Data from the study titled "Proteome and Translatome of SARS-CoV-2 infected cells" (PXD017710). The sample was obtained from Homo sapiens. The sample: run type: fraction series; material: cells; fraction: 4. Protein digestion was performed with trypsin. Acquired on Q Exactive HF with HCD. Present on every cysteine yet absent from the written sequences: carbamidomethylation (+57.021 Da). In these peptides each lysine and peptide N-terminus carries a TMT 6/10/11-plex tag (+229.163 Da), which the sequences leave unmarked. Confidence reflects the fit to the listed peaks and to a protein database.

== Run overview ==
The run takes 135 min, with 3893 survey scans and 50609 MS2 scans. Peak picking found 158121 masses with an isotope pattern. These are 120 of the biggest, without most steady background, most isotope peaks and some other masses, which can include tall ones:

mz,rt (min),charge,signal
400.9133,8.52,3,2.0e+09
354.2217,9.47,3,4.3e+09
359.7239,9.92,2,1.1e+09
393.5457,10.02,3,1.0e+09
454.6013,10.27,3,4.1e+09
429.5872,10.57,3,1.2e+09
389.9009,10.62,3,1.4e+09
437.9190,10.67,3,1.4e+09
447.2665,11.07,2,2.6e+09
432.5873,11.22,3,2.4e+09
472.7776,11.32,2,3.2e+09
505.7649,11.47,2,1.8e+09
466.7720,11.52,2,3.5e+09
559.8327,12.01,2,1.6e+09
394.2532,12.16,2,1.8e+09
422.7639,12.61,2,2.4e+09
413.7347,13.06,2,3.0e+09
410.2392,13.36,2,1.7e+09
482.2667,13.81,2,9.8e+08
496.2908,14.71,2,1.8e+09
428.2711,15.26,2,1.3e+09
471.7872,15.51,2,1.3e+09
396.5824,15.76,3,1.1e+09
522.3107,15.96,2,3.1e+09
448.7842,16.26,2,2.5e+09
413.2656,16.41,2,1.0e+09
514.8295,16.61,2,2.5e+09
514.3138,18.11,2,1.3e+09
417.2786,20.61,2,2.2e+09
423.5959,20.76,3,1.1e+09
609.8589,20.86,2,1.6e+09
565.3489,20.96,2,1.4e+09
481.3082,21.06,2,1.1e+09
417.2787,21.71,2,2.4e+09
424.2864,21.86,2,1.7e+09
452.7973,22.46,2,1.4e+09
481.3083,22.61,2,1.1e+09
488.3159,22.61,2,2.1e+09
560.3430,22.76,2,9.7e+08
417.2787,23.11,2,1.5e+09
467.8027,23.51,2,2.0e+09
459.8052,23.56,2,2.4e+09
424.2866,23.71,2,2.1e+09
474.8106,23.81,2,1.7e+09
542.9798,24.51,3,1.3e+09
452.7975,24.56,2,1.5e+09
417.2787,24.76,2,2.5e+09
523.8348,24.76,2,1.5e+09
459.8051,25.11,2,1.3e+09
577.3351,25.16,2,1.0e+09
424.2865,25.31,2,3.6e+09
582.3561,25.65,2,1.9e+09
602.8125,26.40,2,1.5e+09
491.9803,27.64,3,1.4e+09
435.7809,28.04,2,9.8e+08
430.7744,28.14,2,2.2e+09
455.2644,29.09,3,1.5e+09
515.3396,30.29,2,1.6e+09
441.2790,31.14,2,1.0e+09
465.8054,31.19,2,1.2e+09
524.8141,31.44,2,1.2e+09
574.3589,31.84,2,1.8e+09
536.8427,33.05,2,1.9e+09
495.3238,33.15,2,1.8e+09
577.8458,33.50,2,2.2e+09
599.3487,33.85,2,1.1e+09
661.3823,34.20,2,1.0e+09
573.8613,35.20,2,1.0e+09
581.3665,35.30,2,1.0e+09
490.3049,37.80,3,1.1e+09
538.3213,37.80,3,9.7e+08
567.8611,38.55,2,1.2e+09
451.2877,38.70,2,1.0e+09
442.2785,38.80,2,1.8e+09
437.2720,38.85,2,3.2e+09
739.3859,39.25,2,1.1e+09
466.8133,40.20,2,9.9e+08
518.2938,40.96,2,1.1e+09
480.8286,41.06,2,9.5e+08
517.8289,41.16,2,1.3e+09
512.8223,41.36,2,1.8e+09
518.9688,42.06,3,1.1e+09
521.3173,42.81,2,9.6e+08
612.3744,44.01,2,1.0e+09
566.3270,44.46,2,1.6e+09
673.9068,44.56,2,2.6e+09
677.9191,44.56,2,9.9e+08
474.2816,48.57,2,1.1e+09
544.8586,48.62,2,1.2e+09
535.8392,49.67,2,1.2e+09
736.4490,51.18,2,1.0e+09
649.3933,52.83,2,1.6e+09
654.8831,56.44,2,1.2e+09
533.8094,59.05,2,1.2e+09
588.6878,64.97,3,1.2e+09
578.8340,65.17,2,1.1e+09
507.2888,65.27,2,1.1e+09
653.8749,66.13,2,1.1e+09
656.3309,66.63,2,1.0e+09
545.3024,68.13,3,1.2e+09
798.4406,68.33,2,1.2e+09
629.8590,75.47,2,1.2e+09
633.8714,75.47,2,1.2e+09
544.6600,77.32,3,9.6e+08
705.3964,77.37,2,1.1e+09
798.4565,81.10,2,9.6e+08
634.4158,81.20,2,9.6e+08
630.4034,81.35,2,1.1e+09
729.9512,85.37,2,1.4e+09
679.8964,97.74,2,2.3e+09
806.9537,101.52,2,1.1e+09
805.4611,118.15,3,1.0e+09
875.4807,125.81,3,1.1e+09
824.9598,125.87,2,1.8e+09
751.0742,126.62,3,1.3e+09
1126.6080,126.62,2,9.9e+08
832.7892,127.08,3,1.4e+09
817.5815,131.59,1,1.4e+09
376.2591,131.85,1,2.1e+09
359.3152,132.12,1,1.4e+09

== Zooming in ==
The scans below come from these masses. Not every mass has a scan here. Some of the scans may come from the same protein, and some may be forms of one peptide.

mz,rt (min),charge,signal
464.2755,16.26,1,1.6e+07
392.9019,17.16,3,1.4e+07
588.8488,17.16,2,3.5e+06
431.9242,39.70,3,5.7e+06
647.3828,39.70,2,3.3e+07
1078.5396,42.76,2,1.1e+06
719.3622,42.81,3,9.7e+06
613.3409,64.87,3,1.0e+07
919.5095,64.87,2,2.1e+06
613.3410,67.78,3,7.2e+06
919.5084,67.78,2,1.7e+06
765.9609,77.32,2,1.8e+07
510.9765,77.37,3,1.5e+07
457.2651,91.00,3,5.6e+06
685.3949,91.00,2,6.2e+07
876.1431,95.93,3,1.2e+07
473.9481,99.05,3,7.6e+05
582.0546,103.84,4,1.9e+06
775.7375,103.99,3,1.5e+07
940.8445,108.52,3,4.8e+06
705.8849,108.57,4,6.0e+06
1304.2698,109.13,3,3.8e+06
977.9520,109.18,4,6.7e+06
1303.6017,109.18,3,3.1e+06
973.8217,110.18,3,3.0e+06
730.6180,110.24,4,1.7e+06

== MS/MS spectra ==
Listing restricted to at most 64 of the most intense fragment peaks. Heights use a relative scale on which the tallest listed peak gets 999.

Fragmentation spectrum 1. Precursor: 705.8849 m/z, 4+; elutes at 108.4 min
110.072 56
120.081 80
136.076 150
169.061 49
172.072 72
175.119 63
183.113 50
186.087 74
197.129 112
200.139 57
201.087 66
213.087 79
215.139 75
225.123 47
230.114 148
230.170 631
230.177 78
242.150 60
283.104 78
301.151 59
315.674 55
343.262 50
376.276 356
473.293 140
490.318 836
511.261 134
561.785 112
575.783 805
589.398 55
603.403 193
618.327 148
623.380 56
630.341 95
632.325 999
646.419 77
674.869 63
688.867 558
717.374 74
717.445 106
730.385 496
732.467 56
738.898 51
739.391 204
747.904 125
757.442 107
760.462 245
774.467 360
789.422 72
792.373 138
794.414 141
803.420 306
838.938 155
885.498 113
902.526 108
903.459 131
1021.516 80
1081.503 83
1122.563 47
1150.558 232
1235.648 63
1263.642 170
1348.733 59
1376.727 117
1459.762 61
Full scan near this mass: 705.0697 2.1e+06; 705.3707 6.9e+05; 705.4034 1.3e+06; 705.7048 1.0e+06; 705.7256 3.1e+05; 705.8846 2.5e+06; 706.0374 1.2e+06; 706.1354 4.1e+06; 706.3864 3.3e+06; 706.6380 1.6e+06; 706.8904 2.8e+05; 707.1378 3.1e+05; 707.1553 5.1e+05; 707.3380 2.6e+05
Fragment matches: 136.076 = Imm-Y, 172.072 = GN internal, 186.087 = QG internal, 197.129 = LT-H2O internal, 201.087 = AE internal, 215.139 = LT internal, 230.114 = TQ internal, 230.170 = intact tag, 242.150 = IQ internal, 301.151 = TQA internal, 315.674 = b3(2+), 376.276 = y1, 473.293 = y2-NH3, 490.318 = y2, 511.261 = b6(2+), 575.783 = b7(2+), 603.403 = y3, 630.341 = b3, 632.325 = b8(2+), 688.867 = b9(2+), 717.445 = y4, 730.385 = b10-H2O(2+), 739.391 = b10(2+), 757.442 = y5-NH3, 774.467 = y5, 794.414 = b11-H2O(2+), 803.420 = b11(2+), 838.938 = b12(2+), 885.498 = y6-NH3, 902.526 = y6, 903.459 = b13(2+), 1021.516 = b6, 1122.563 = a7, 1150.558 = b7, 1235.648 = a8, 1263.642 = b8, 1348.733 = a9, 1376.727 = b9, 1459.762 = b10-H2O
Putative peptide: ERDVYEELLTQAEIQGNINK, confident, 99%

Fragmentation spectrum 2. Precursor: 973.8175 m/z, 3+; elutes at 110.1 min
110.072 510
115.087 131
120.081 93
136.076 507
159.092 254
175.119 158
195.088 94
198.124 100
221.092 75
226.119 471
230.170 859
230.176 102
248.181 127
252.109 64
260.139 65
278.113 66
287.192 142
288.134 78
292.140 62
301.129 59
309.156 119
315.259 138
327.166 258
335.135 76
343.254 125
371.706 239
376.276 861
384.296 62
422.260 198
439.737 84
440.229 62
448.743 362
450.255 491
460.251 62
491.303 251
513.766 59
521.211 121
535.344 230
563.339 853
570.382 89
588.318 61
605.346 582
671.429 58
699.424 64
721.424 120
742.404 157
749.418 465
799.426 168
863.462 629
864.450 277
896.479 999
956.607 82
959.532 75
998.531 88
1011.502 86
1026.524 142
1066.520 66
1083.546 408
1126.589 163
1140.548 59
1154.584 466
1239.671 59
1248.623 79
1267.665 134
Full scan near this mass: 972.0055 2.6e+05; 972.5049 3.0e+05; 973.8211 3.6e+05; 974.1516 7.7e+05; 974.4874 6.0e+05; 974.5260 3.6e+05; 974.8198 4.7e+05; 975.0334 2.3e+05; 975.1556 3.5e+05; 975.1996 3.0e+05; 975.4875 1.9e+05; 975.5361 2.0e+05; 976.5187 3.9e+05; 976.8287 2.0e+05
Fragment matches: 110.072 = Imm-H, 136.076 = Imm-Y, 159.092 = Imm-W, 195.088 = GH internal, 198.124 = PQ-CO internal, 221.092 = YG internal, 226.119 = PQ internal, 230.170 = intact tag, 252.109 = HN internal, 260.139 = TW-CO internal, 278.113 = NY internal, 287.192 = b1, 288.134 = TW internal, 292.140 = PGH internal, 301.129 = WN internal, 309.156 = PQT-H2O internal, 327.166 = PQT internal, 335.135 = NYG internal, 371.706 = y4(2+), 376.276 = y1, 422.260 = a2, 439.737 = y6-H2O(2+), 440.229 = y6-NH3(2+), 448.743 = y6(2+), 450.255 = b2, 491.303 = y2, 521.211 = WNYG internal, 535.344 = a3, 563.339 = b3, 588.318 = y3-NH3, 605.346 = y3, 721.424 = a4, 742.404 = y4, 749.418 = b4, 799.426 = y5, 863.462 = b5, 896.479 = y6, 998.531 = a6, 1011.502 = y7, 1026.524 = b6, 1066.520 = b7-NH3, 1083.546 = b7, 1126.589 = a8, 1140.548 = y8, 1154.584 = b8, 1239.671 = a9, 1267.665 = b9
Putative peptide: GYIWNYGAIPQTWEDPGHNDK, confident, 99%

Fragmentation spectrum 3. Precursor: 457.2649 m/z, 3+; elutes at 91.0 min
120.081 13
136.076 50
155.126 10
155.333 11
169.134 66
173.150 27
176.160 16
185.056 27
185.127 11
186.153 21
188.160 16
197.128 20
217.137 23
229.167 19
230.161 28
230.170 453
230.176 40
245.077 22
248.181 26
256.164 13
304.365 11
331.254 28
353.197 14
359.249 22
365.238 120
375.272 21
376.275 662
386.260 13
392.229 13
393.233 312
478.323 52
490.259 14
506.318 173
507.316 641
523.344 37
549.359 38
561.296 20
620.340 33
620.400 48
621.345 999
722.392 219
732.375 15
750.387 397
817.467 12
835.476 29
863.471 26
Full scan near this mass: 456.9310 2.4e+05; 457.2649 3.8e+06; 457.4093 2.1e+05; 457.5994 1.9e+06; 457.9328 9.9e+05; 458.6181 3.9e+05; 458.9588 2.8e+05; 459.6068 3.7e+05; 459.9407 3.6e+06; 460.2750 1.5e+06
Fragment matches: 136.076 = Imm-Y, 230.170 = intact tag, 245.077 = DE internal, 359.249 = y1-NH3, 365.238 = a1, 376.275 = y1, 393.233 = b1, 478.323 = a2, 506.318 = b2, 507.316 = y2, 620.400 = y3, 621.345 = b3, 722.392 = a4, 732.375 = b4-H2O, 750.387 = b4, 835.476 = a5, 863.471 = b5
Putative peptide: YLDELMK, confident, 99%

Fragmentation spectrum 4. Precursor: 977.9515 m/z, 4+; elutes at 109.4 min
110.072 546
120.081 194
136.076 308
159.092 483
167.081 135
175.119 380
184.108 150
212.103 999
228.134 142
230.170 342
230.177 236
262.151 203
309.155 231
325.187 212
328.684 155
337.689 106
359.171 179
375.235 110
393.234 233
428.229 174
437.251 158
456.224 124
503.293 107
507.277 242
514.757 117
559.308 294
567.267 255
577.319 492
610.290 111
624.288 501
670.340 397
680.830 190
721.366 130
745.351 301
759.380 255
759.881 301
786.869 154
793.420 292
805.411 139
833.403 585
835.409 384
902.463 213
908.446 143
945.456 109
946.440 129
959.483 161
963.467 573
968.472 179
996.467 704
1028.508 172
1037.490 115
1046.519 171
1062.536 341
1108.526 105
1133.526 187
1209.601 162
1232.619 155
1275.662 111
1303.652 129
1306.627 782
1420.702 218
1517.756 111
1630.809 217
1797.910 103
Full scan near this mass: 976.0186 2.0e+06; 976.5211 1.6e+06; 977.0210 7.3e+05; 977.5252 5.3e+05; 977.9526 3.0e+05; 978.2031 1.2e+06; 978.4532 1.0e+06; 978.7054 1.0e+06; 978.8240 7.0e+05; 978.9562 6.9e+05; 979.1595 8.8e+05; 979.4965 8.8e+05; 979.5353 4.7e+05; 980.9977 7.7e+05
Fragment matches: 110.072 = Imm-H, 120.081 = Imm-F, 136.076 = Imm-Y, 159.092 = Imm-W, 175.119 = y1, 184.108 = PN-CO internal, 212.103 = PN internal, 228.134 = NL internal, 230.170 = intact tag, 262.151 = y2, 309.155 = y5-NH3(2+), 359.171 = PNF internal, 375.235 = y3, 456.224 = PPNF internal, 503.293 = y4, 507.277 = b3, 567.267 = b7(2+), 624.288 = b8(2+), 670.340 = b4, 680.830 = b9(2+), 721.366 = y6, 745.351 = b10(2+), 759.380 = y13(2+), 759.881 = y13(2+) iso1, 786.869 = b11-H2O(2+), 805.411 = a5, 833.403 = b5, 835.409 = y7, 945.456 = y8-H2O, 946.440 = y8-NH3, 963.467 = y8, 968.472 = a6, 996.467 = b6, 1062.536 = y9, 1133.526 = b7, 1209.601 = y10, 1306.627 = y11-NH3, 1420.702 = y12, 1517.756 = y13
Putative peptide: GGYYYYHNLETQEGGWDEPPNFVQNSMQLSR, confident, 99%

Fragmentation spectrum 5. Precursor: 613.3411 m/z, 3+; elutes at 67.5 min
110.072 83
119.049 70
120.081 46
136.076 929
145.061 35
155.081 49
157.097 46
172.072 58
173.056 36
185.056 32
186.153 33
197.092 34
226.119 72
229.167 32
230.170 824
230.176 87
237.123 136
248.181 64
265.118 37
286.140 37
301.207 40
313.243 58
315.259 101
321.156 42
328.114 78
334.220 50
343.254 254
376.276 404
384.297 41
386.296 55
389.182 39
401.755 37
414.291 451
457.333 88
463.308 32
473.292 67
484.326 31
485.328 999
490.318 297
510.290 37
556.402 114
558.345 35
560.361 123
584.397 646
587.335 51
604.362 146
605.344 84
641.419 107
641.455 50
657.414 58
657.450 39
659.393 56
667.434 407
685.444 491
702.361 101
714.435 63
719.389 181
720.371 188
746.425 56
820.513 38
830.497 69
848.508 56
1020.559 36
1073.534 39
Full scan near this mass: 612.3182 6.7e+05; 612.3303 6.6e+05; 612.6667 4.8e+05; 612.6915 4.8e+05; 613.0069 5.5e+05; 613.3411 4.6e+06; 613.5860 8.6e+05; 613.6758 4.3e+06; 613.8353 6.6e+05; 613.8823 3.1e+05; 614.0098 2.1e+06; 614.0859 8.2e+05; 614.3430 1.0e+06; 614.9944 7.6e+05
Fragment matches: 136.076 = Imm-Y, 145.061 = N[Deamidated]G-CO internal, 157.097 = GV internal, 173.056 = N[Deamidated]G internal, 230.170 = intact tag, 237.123 = TY-CO internal, 265.118 = TY internal, 315.259 = a1, 343.254 = b1, 376.276 = y1, 386.296 = a2, 414.291 = b2, 457.333 = a3, 473.292 = y2-NH3, 485.328 = b3, 490.318 = y2, 556.402 = a4, 584.397 = b4, 587.335 = y3-NH3, 604.362 = y3, 657.450 = a5, 667.434 = b5-H2O, 685.444 = b5, 702.361 = y4-NH3, 719.389 = y4, 820.513 = a6, 830.497 = b6-H2O, 848.508 = b6, 1020.559 = b8
Putative peptide: LAAVTYN[Deamidated]GVDNNK, confident, 98%

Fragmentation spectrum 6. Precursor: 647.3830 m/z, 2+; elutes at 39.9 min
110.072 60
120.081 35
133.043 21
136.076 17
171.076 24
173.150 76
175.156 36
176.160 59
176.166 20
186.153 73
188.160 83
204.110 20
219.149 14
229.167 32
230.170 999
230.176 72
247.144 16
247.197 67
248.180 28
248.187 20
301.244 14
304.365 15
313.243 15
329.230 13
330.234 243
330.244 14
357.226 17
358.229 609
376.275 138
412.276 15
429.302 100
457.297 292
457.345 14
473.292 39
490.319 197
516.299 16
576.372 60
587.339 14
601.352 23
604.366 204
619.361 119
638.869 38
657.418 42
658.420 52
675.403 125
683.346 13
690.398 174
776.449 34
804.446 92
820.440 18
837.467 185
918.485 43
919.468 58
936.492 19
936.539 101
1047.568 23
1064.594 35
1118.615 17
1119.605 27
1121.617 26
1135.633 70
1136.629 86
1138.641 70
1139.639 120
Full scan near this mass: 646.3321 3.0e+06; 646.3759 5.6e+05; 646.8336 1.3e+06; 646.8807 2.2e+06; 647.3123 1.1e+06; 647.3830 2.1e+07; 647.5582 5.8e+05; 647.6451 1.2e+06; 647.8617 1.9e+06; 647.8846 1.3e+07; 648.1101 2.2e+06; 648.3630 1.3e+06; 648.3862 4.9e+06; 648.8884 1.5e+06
Fragment matches: 120.081 = Imm-F, 219.149 = VF-CO internal, 230.170 = intact tag, 247.144 = VF internal, 330.234 = a1, 358.229 = b1, 376.275 = y1, 429.302 = a2, 457.297 = b2, 473.292 = y2-NH3, 490.319 = y2, 576.372 = a3, 587.339 = b3-NH3, 601.352 = y3-H2O, 604.366 = b3, 619.361 = y3, 638.869 = precursor-NH3(2+), 675.403 = b4, 690.398 = y4, 776.449 = a5, 804.446 = b5, 820.440 = y5-NH3, 837.467 = y5, 918.485 = b6, 936.539 = y6
Putative peptide: QVFAENK, confident, 99%

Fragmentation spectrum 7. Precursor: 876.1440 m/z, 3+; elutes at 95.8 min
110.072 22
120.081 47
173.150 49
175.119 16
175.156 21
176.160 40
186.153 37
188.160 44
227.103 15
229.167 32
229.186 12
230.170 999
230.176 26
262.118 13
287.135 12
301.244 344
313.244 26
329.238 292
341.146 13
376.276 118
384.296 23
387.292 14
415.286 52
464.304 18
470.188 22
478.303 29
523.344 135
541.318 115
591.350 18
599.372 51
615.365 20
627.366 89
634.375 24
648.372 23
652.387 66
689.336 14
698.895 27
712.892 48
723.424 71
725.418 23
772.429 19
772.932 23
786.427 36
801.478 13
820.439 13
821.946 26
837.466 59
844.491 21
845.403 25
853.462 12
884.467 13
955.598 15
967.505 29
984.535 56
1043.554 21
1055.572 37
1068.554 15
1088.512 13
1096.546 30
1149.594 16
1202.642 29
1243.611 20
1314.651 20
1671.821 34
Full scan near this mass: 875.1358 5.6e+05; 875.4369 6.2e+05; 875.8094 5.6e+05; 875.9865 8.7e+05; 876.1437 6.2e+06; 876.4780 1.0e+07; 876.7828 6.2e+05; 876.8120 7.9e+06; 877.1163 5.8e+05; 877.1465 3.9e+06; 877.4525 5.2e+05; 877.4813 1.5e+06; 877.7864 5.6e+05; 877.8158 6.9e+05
Fragment matches: 120.081 = Imm-F, 227.103 = PE internal, 230.170 = intact tag, 262.118 = FN internal, 301.244 = a1, 329.238 = b1, 341.146 = PEN internal, 376.276 = y1, 387.292 = GK-CO internal, 415.286 = GK internal, 470.188 = PENE internal, 478.303 = b5(2+), 523.344 = y2, 541.318 = b3, 591.350 = b7(2+), 627.366 = PDGK internal, 634.375 = y3-H2O, 648.372 = b8(2+), 652.387 = y3, 712.892 = b9(2+), 723.424 = y4, 786.427 = b10(2+), 820.439 = y5-NH3, 821.946 = b11(2+), 837.466 = y5, 853.462 = PDGKPE internal, 955.598 = b5, 967.505 = y6-NH3, 984.535 = y6, 1043.554 = y14(2+), 1055.572 = y7, 1149.594 = y16(2+), 1202.642 = y8, 1314.651 = y9-NH3, 1671.821 = y12
Putative peptide: VPDGKPENEFAFNAEFK, confident, 99%

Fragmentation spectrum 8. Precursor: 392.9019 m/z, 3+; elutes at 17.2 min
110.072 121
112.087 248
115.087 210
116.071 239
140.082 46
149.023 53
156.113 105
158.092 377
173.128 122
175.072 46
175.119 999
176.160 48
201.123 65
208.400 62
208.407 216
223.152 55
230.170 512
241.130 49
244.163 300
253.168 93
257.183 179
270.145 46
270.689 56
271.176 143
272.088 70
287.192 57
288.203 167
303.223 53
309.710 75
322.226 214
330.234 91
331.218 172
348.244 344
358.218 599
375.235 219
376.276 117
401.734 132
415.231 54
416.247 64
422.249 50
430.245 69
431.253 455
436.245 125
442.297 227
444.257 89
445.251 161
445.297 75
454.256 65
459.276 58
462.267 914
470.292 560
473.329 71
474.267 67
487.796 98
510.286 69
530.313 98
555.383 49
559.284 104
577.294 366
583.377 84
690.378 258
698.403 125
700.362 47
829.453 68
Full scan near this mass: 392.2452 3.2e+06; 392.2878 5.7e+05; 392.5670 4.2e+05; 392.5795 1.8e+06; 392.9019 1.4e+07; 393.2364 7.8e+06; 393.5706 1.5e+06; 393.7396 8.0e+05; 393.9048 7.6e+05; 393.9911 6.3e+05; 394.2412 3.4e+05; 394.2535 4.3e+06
Fragment matches: 112.087 = Imm-R-NH3, 158.092 = y1-NH3, 173.128 = SI-CO internal, 175.072 = SS internal, 175.119 = y1, 201.123 = SI internal, 230.170 = intact tag, 244.163 = b2(2+), 271.176 = y2-NH3, 288.203 = y2, 303.223 = a1, 331.218 = b1, 358.218 = b4(2+), 375.235 = y3, 401.734 = b5(2+), 415.231 = y7-NH3(2+), 436.245 = b6-H2O(2+), 444.257 = y4-H2O, 445.251 = b6(2+), 462.267 = y4, 470.292 = b2-NH3, 559.284 = y5-H2O, 577.294 = y5, 583.377 = b3-NH3, 690.378 = y6, 698.403 = b4-NH3, 829.453 = y7-NH3
Putative peptide: TRLDSSIR, confident, 99%

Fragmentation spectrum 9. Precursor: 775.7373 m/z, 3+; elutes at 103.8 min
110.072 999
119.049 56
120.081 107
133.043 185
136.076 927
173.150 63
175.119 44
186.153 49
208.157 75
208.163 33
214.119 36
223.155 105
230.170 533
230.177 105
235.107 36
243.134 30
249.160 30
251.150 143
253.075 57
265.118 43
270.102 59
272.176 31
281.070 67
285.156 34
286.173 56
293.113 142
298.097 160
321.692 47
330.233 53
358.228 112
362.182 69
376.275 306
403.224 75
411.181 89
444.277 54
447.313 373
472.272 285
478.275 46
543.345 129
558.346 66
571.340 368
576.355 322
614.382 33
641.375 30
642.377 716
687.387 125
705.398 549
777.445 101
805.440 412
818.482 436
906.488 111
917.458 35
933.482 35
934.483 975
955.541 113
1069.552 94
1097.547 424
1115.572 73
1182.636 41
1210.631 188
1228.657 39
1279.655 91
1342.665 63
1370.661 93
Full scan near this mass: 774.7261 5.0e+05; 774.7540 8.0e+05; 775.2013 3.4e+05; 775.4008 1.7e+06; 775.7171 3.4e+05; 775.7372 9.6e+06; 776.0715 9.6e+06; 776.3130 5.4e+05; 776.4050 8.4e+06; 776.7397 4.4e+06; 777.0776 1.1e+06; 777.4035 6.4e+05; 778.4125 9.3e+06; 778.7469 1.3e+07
Fragment matches: 110.072 = Imm-H, 133.043 = Imm-C(cam), 136.076 = Imm-Y, 214.119 = NV internal, 223.155 = HL-CO internal, 230.170 = intact tag, 235.107 = AY internal, 243.134 = LE internal, 251.150 = HL internal, 265.118 = YE-CO internal, 270.102 = CH-CO internal, 285.156 = NVA internal, 293.113 = YE internal, 298.097 = CH internal, 330.233 = a1, 358.228 = b1, 376.275 = y1, 411.181 = LCH internal, 444.277 = a2, 447.313 = y2, 472.272 = b2, 478.275 = y6(2+), 543.345 = a3, 558.346 = y3-H2O, 571.340 = b3, 576.355 = y3, 614.382 = a4, 642.377 = b4, 687.387 = y4-H2O, 705.398 = y4, 777.445 = a5, 805.440 = b5, 818.482 = y5, 906.488 = a6, 917.458 = b6-NH3, 934.483 = b6, 955.541 = y6, 1069.552 = a7, 1097.547 = b7, 1115.572 = y7, 1182.636 = a8, 1210.631 = b8, 1228.657 = y8, 1342.665 = a9, 1370.661 = b9
Putative peptide: QNVAYEYLCHLEEAK, confident, 99%

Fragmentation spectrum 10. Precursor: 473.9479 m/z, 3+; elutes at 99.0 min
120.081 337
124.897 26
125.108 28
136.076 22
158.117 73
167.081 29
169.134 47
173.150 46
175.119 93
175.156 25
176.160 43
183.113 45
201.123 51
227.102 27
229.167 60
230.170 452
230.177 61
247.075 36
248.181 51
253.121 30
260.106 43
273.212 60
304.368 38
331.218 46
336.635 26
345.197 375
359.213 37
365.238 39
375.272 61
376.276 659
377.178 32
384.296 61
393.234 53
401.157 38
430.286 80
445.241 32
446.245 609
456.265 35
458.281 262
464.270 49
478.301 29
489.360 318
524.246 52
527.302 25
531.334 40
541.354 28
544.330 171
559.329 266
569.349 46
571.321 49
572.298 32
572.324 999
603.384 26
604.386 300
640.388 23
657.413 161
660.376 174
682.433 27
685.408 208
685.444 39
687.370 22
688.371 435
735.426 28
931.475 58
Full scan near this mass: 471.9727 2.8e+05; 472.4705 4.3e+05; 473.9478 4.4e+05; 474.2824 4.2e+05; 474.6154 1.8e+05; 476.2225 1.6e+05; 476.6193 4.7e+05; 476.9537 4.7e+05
Fragment matches: 230.170 = intact tag, 247.075 = MD internal, 345.197 = b1, 359.213 = y4-H2O(2+), 376.276 = y1, 430.286 = a2, 458.281 = b2, 489.360 = y2, 544.330 = a3, 572.324 = b3, 604.386 = y3, 657.413 = a4, 685.408 = b4, 735.426 = y4, 931.475 = b6
Putative peptide: DLNLMDIK, leaning, 70%; alternatively DLNIMDIK, doubtful, 25%
These differ only by I and L, which have the same mass.

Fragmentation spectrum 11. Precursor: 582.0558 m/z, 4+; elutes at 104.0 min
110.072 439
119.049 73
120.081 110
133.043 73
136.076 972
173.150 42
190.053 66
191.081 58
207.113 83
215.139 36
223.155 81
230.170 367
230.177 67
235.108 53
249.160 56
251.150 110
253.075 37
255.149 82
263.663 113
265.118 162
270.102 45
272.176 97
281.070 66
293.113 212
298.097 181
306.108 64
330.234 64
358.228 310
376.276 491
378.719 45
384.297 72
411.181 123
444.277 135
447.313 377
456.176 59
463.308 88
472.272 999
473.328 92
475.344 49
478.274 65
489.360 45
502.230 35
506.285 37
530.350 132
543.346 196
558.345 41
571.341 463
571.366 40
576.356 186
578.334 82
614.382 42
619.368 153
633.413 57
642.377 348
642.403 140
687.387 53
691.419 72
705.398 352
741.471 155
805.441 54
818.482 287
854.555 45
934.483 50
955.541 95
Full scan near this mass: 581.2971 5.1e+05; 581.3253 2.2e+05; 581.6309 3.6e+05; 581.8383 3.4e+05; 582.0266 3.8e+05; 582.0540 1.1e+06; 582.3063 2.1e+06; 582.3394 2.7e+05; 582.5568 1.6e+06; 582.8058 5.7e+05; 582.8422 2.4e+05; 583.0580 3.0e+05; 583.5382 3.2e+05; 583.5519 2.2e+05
The same neutral mass as scan 9, at another charge and at about the same time. The peaks in common include scan 9's b6, y1, y2, y3, y4, y5, y6 and y6(2+).
Fragment matches: 110.072 = Imm-H, 133.043 = Imm-C(cam), 136.076 = Imm-Y, 207.113 = AY-CO internal, 223.155 = HL-CO internal, 230.170 = intact tag, 235.108 = AY internal, 251.150 = HL internal, 265.118 = YE-CO internal, 270.102 = CH-CO internal, 293.113 = YE internal, 298.097 = CH internal, 330.234 = a1, 358.228 = b1, 376.276 = y1, 411.181 = LCH internal, 444.277 = a2, 447.313 = y2, 456.176 = YEY internal, 472.272 = b2, 478.274 = y6(2+), 543.346 = a3, 558.345 = y3-H2O, 571.341 = b3, 576.356 = y3, 614.382 = a4, 642.377 = b4, 687.387 = y4-H2O, 705.398 = y4, 805.441 = b5, 818.482 = y5, 934.483 = b6, 955.541 = y6
Putative peptide: QNVAYEYLCHLEEAK, confident, 99%

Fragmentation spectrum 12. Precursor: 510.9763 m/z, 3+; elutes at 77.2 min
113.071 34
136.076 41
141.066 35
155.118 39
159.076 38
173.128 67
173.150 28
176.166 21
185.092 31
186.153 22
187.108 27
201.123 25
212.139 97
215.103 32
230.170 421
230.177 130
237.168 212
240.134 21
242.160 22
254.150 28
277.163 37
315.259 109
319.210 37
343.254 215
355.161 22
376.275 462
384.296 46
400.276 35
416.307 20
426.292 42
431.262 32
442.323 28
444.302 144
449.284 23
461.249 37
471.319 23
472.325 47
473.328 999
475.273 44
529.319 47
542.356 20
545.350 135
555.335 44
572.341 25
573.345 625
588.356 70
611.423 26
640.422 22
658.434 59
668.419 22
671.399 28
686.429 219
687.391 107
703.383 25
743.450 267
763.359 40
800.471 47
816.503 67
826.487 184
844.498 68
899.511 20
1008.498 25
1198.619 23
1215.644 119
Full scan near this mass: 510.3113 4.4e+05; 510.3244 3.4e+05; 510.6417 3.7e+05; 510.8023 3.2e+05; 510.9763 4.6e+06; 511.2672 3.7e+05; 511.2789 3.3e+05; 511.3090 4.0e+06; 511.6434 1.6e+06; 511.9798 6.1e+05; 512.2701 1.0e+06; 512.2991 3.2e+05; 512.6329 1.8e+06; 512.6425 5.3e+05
Fragment matches: 141.066 = GT-H2O internal, 159.076 = GT internal, 173.128 = TV-CO internal, 187.108 = VD-CO internal, 201.123 = TV internal, 215.103 = VD internal, 230.170 = intact tag, 237.168 = y2(2+), 315.259 = a1, 343.254 = b1, 376.275 = y1, 416.307 = a2, 426.292 = b2-H2O, 444.302 = b2, 473.328 = y2, 545.350 = a3, 555.335 = b3-H2O, 573.345 = b3, 588.356 = y3, 658.434 = a4, 668.419 = b4-H2O, 686.429 = b4, 743.450 = b5, 816.503 = a6, 826.487 = b6-H2O, 844.498 = b6
Putative peptide: LTELGTVDPK, confident, 99%

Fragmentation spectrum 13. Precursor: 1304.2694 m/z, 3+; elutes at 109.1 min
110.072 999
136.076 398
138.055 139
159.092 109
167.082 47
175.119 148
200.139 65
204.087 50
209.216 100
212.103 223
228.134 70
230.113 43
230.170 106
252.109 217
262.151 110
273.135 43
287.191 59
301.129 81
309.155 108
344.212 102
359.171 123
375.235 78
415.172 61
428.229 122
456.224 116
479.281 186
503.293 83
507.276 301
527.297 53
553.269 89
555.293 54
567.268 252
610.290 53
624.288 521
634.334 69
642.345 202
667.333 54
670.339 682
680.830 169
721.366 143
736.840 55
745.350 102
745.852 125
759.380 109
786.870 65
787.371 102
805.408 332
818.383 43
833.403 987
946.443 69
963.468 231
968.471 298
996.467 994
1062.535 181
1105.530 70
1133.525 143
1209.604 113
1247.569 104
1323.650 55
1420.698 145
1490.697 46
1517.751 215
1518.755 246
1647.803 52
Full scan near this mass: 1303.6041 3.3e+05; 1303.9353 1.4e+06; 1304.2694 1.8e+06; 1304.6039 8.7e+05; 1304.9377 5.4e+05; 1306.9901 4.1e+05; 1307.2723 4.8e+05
Fragment matches: 110.072 = Imm-H, 136.076 = Imm-Y, 159.092 = Imm-W, 175.119 = y1, 200.139 = NL-CO internal, 212.103 = PN internal, 228.134 = NL internal, 230.113 = TQ internal, 230.170 = intact tag, 252.109 = HN internal, 262.151 = y2, 273.135 = YH-CO internal, 287.191 = b1, 301.129 = YH internal, 309.155 = y5-NH3(2+), 344.212 = b2, 359.171 = PNF internal, 375.235 = y3, 415.172 = YHN internal, 456.224 = PPNF internal, 479.281 = a3, 503.293 = y4, 507.276 = b3, 555.293 = PPNFV internal, 567.268 = b7(2+), 624.288 = b8(2+), 634.334 = y5, 642.345 = a4, 670.339 = b4, 680.830 = b9(2+), 721.366 = y6, 736.840 = b10-NH3(2+), 745.350 = b10(2+), 745.852 = b10(2+) iso1, 759.380 = y13(2+), 786.870 = b11-H2O(2+), 787.371 = b11-H2O(2+) iso1, 805.408 = a5, 818.383 = y7-NH3, 833.403 = b5, 946.443 = y8-NH3, 963.468 = y8, 968.471 = a6, 996.467 = b6, 1062.535 = y9, 1105.530 = a7, 1133.525 = b7, 1209.604 = y10, 1247.569 = b8, 1323.650 = y11, 1420.698 = y12, 1517.751 = y13, 1518.755 = y13 iso1
Putative peptide: GGYYYYHNLETQEGGWDEPPNFVQNSMQLSR as its M+2 isotope, confident, 99%

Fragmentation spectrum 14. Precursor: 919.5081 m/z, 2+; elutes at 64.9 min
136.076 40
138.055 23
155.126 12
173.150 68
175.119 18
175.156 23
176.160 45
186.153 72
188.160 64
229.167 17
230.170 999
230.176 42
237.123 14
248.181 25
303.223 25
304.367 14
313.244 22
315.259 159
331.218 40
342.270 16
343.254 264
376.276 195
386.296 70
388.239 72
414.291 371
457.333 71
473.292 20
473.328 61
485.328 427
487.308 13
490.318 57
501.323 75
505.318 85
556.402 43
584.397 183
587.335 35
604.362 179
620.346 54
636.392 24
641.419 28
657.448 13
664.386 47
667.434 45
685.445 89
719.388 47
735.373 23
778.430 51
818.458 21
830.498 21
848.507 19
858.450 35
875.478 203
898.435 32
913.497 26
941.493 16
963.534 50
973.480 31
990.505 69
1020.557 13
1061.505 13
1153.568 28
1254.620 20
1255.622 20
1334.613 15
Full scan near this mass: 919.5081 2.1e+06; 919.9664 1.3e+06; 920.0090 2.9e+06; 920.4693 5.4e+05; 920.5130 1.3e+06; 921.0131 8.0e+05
The same neutral mass as scan 5, in a different charge state, but 3 min earlier. Recurring here: that scan's b4, b5, b6, b8, y1, y2, y3 and y4.
Fragment matches: 136.076 = Imm-Y, 230.170 = intact tag, 315.259 = a1, 343.254 = b1, 376.276 = y1, 386.296 = a2, 414.291 = b2, 457.333 = a3, 473.292 = y2-NH3, 485.328 = b3, 490.318 = y2, 556.402 = a4, 584.397 = b4, 587.335 = y3-NH3, 604.362 = y3, 657.448 = a5, 667.434 = b5-H2O, 685.445 = b5, 719.388 = y4, 818.458 = y5, 830.498 = b6-H2O, 848.507 = b6, 858.450 = y6-NH3, 875.478 = y6, 963.534 = b7, 973.480 = y7-NH3, 990.505 = y7, 1020.557 = b8, 1153.568 = y8, 1254.620 = y9, 1255.622 = y9 iso1
Putative peptide: LAAVTYN[Deamidated]GVDNNK, confident, 99%

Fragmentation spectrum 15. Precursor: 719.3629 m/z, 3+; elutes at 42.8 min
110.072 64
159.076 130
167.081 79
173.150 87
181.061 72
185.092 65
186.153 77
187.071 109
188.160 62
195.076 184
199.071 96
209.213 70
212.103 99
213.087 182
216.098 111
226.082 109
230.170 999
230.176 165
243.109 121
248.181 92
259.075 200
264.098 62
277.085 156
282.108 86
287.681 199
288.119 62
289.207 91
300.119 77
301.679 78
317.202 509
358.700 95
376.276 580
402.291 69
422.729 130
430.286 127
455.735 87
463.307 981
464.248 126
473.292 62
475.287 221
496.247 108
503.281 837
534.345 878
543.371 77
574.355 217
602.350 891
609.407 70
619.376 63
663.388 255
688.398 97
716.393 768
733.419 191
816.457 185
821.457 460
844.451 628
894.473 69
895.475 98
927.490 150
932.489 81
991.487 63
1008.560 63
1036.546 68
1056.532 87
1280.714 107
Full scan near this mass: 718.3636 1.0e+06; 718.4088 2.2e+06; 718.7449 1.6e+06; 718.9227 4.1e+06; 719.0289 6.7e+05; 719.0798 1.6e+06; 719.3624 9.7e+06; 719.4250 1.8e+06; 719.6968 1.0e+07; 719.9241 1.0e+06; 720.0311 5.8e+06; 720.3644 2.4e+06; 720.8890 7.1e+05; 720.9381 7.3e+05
Fragment matches: 159.076 = TG internal, 187.071 = GE internal, 216.098 = SQ internal, 230.170 = intact tag, 243.109 = NQ internal, 259.075 = M[Oxidation]E-H2O internal, 277.085 = M[Oxidation]E internal, 288.119 = TGE internal, 289.207 = a1, 317.202 = b1, 376.276 = y1, 463.307 = y2, 475.287 = a2, 503.281 = b2, 534.345 = y3, 574.355 = a3, 602.350 = b3, 663.388 = y4, 688.398 = a4, 716.393 = b4, 816.457 = a5, 821.457 = y6, 844.451 = b5, 927.490 = b6-CH4SO, 932.489 = y7-NH3, 991.487 = b6, 1036.546 = y8, 1056.532 = b7-CH4SO
Putative peptide: SWVNQM[Oxidation]ESQTGEASK, confident, 99%

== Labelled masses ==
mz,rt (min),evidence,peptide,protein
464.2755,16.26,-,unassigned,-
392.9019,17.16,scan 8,TRLDSSIR,IQGAP1
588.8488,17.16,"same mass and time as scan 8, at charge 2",TRLDSSIR,IQGAP1
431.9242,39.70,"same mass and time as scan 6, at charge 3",QVFAENK,XRCC5
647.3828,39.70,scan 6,QVFAENK,XRCC5
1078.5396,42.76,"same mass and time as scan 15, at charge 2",SWVNQM[Oxidation]ESQTGEASK,IQGAP1
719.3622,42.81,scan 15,SWVNQM[Oxidation]ESQTGEASK,IQGAP1
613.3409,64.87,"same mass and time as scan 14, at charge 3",LAAVTYN[Deamidated]GVDNNK,SEPTIN7
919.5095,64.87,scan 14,LAAVTYN[Deamidated]GVDNNK,SEPTIN7
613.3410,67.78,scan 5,LAAVTYN[Deamidated]GVDNNK,SEPTIN7
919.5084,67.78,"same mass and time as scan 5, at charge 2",LAAVTYN[Deamidated]GVDNNK,SEPTIN7
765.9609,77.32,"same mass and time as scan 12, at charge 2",LTELGTVDPK,IQGAP1
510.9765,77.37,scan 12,LTELGTVDPK,IQGAP1
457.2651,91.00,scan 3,YLDELMK,IQGAP1
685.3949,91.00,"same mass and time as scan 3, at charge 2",YLDELMK,IQGAP1
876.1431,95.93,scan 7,VPDGKPENEFAFNAEFK,PPA1
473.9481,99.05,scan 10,DLNLMDIK (I or L uncertain),IQGAP1 (or a close relative)
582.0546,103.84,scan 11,QNVAYEYLCHLEEAK,IQGAP1
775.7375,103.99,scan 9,QNVAYEYLCHLEEAK,IQGAP1
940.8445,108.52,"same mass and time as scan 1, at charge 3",ERDVYEELLTQAEIQGNINK,IQGAP1
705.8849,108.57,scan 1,ERDVYEELLTQAEIQGNINK,IQGAP1
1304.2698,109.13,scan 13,GGYYYYHNLETQEGGWDEPPNFVQNSMQLSR as its M+2 isotope,IQGAP1
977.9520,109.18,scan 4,GGYYYYHNLETQEGGWDEPPNFVQNSMQLSR,IQGAP1
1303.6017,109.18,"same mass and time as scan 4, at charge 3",GGYYYYHNLETQEGGWDEPPNFVQNSMQLSR,IQGAP1
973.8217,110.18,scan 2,GYIWNYGAIPQTWEDPGHNDK,PPA1
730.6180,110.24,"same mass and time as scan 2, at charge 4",GYIWNYGAIPQTWEDPGHNDK,PPA1

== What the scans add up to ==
- Scans 1, 3, 4, 8, 9, 10, 11, 12, 13 and 15: 8 peptides of Ras GTPase-activating-like protein IQGAP1 (IQGAP1, P46940). These scans cover residues 37-51, 283-302, 497-503, 692-722, 909-916, 1097-1111, 1129-1136 and 1466-1475 of its 1657 residues. 1 of the peptides could also come from a close relative.
- Scans 2 and 7: 2 peptides of Inorganic pyrophosphatase (PPA1, Q15181). These scans cover residues 89-109 and 195-211 of its 289 residues.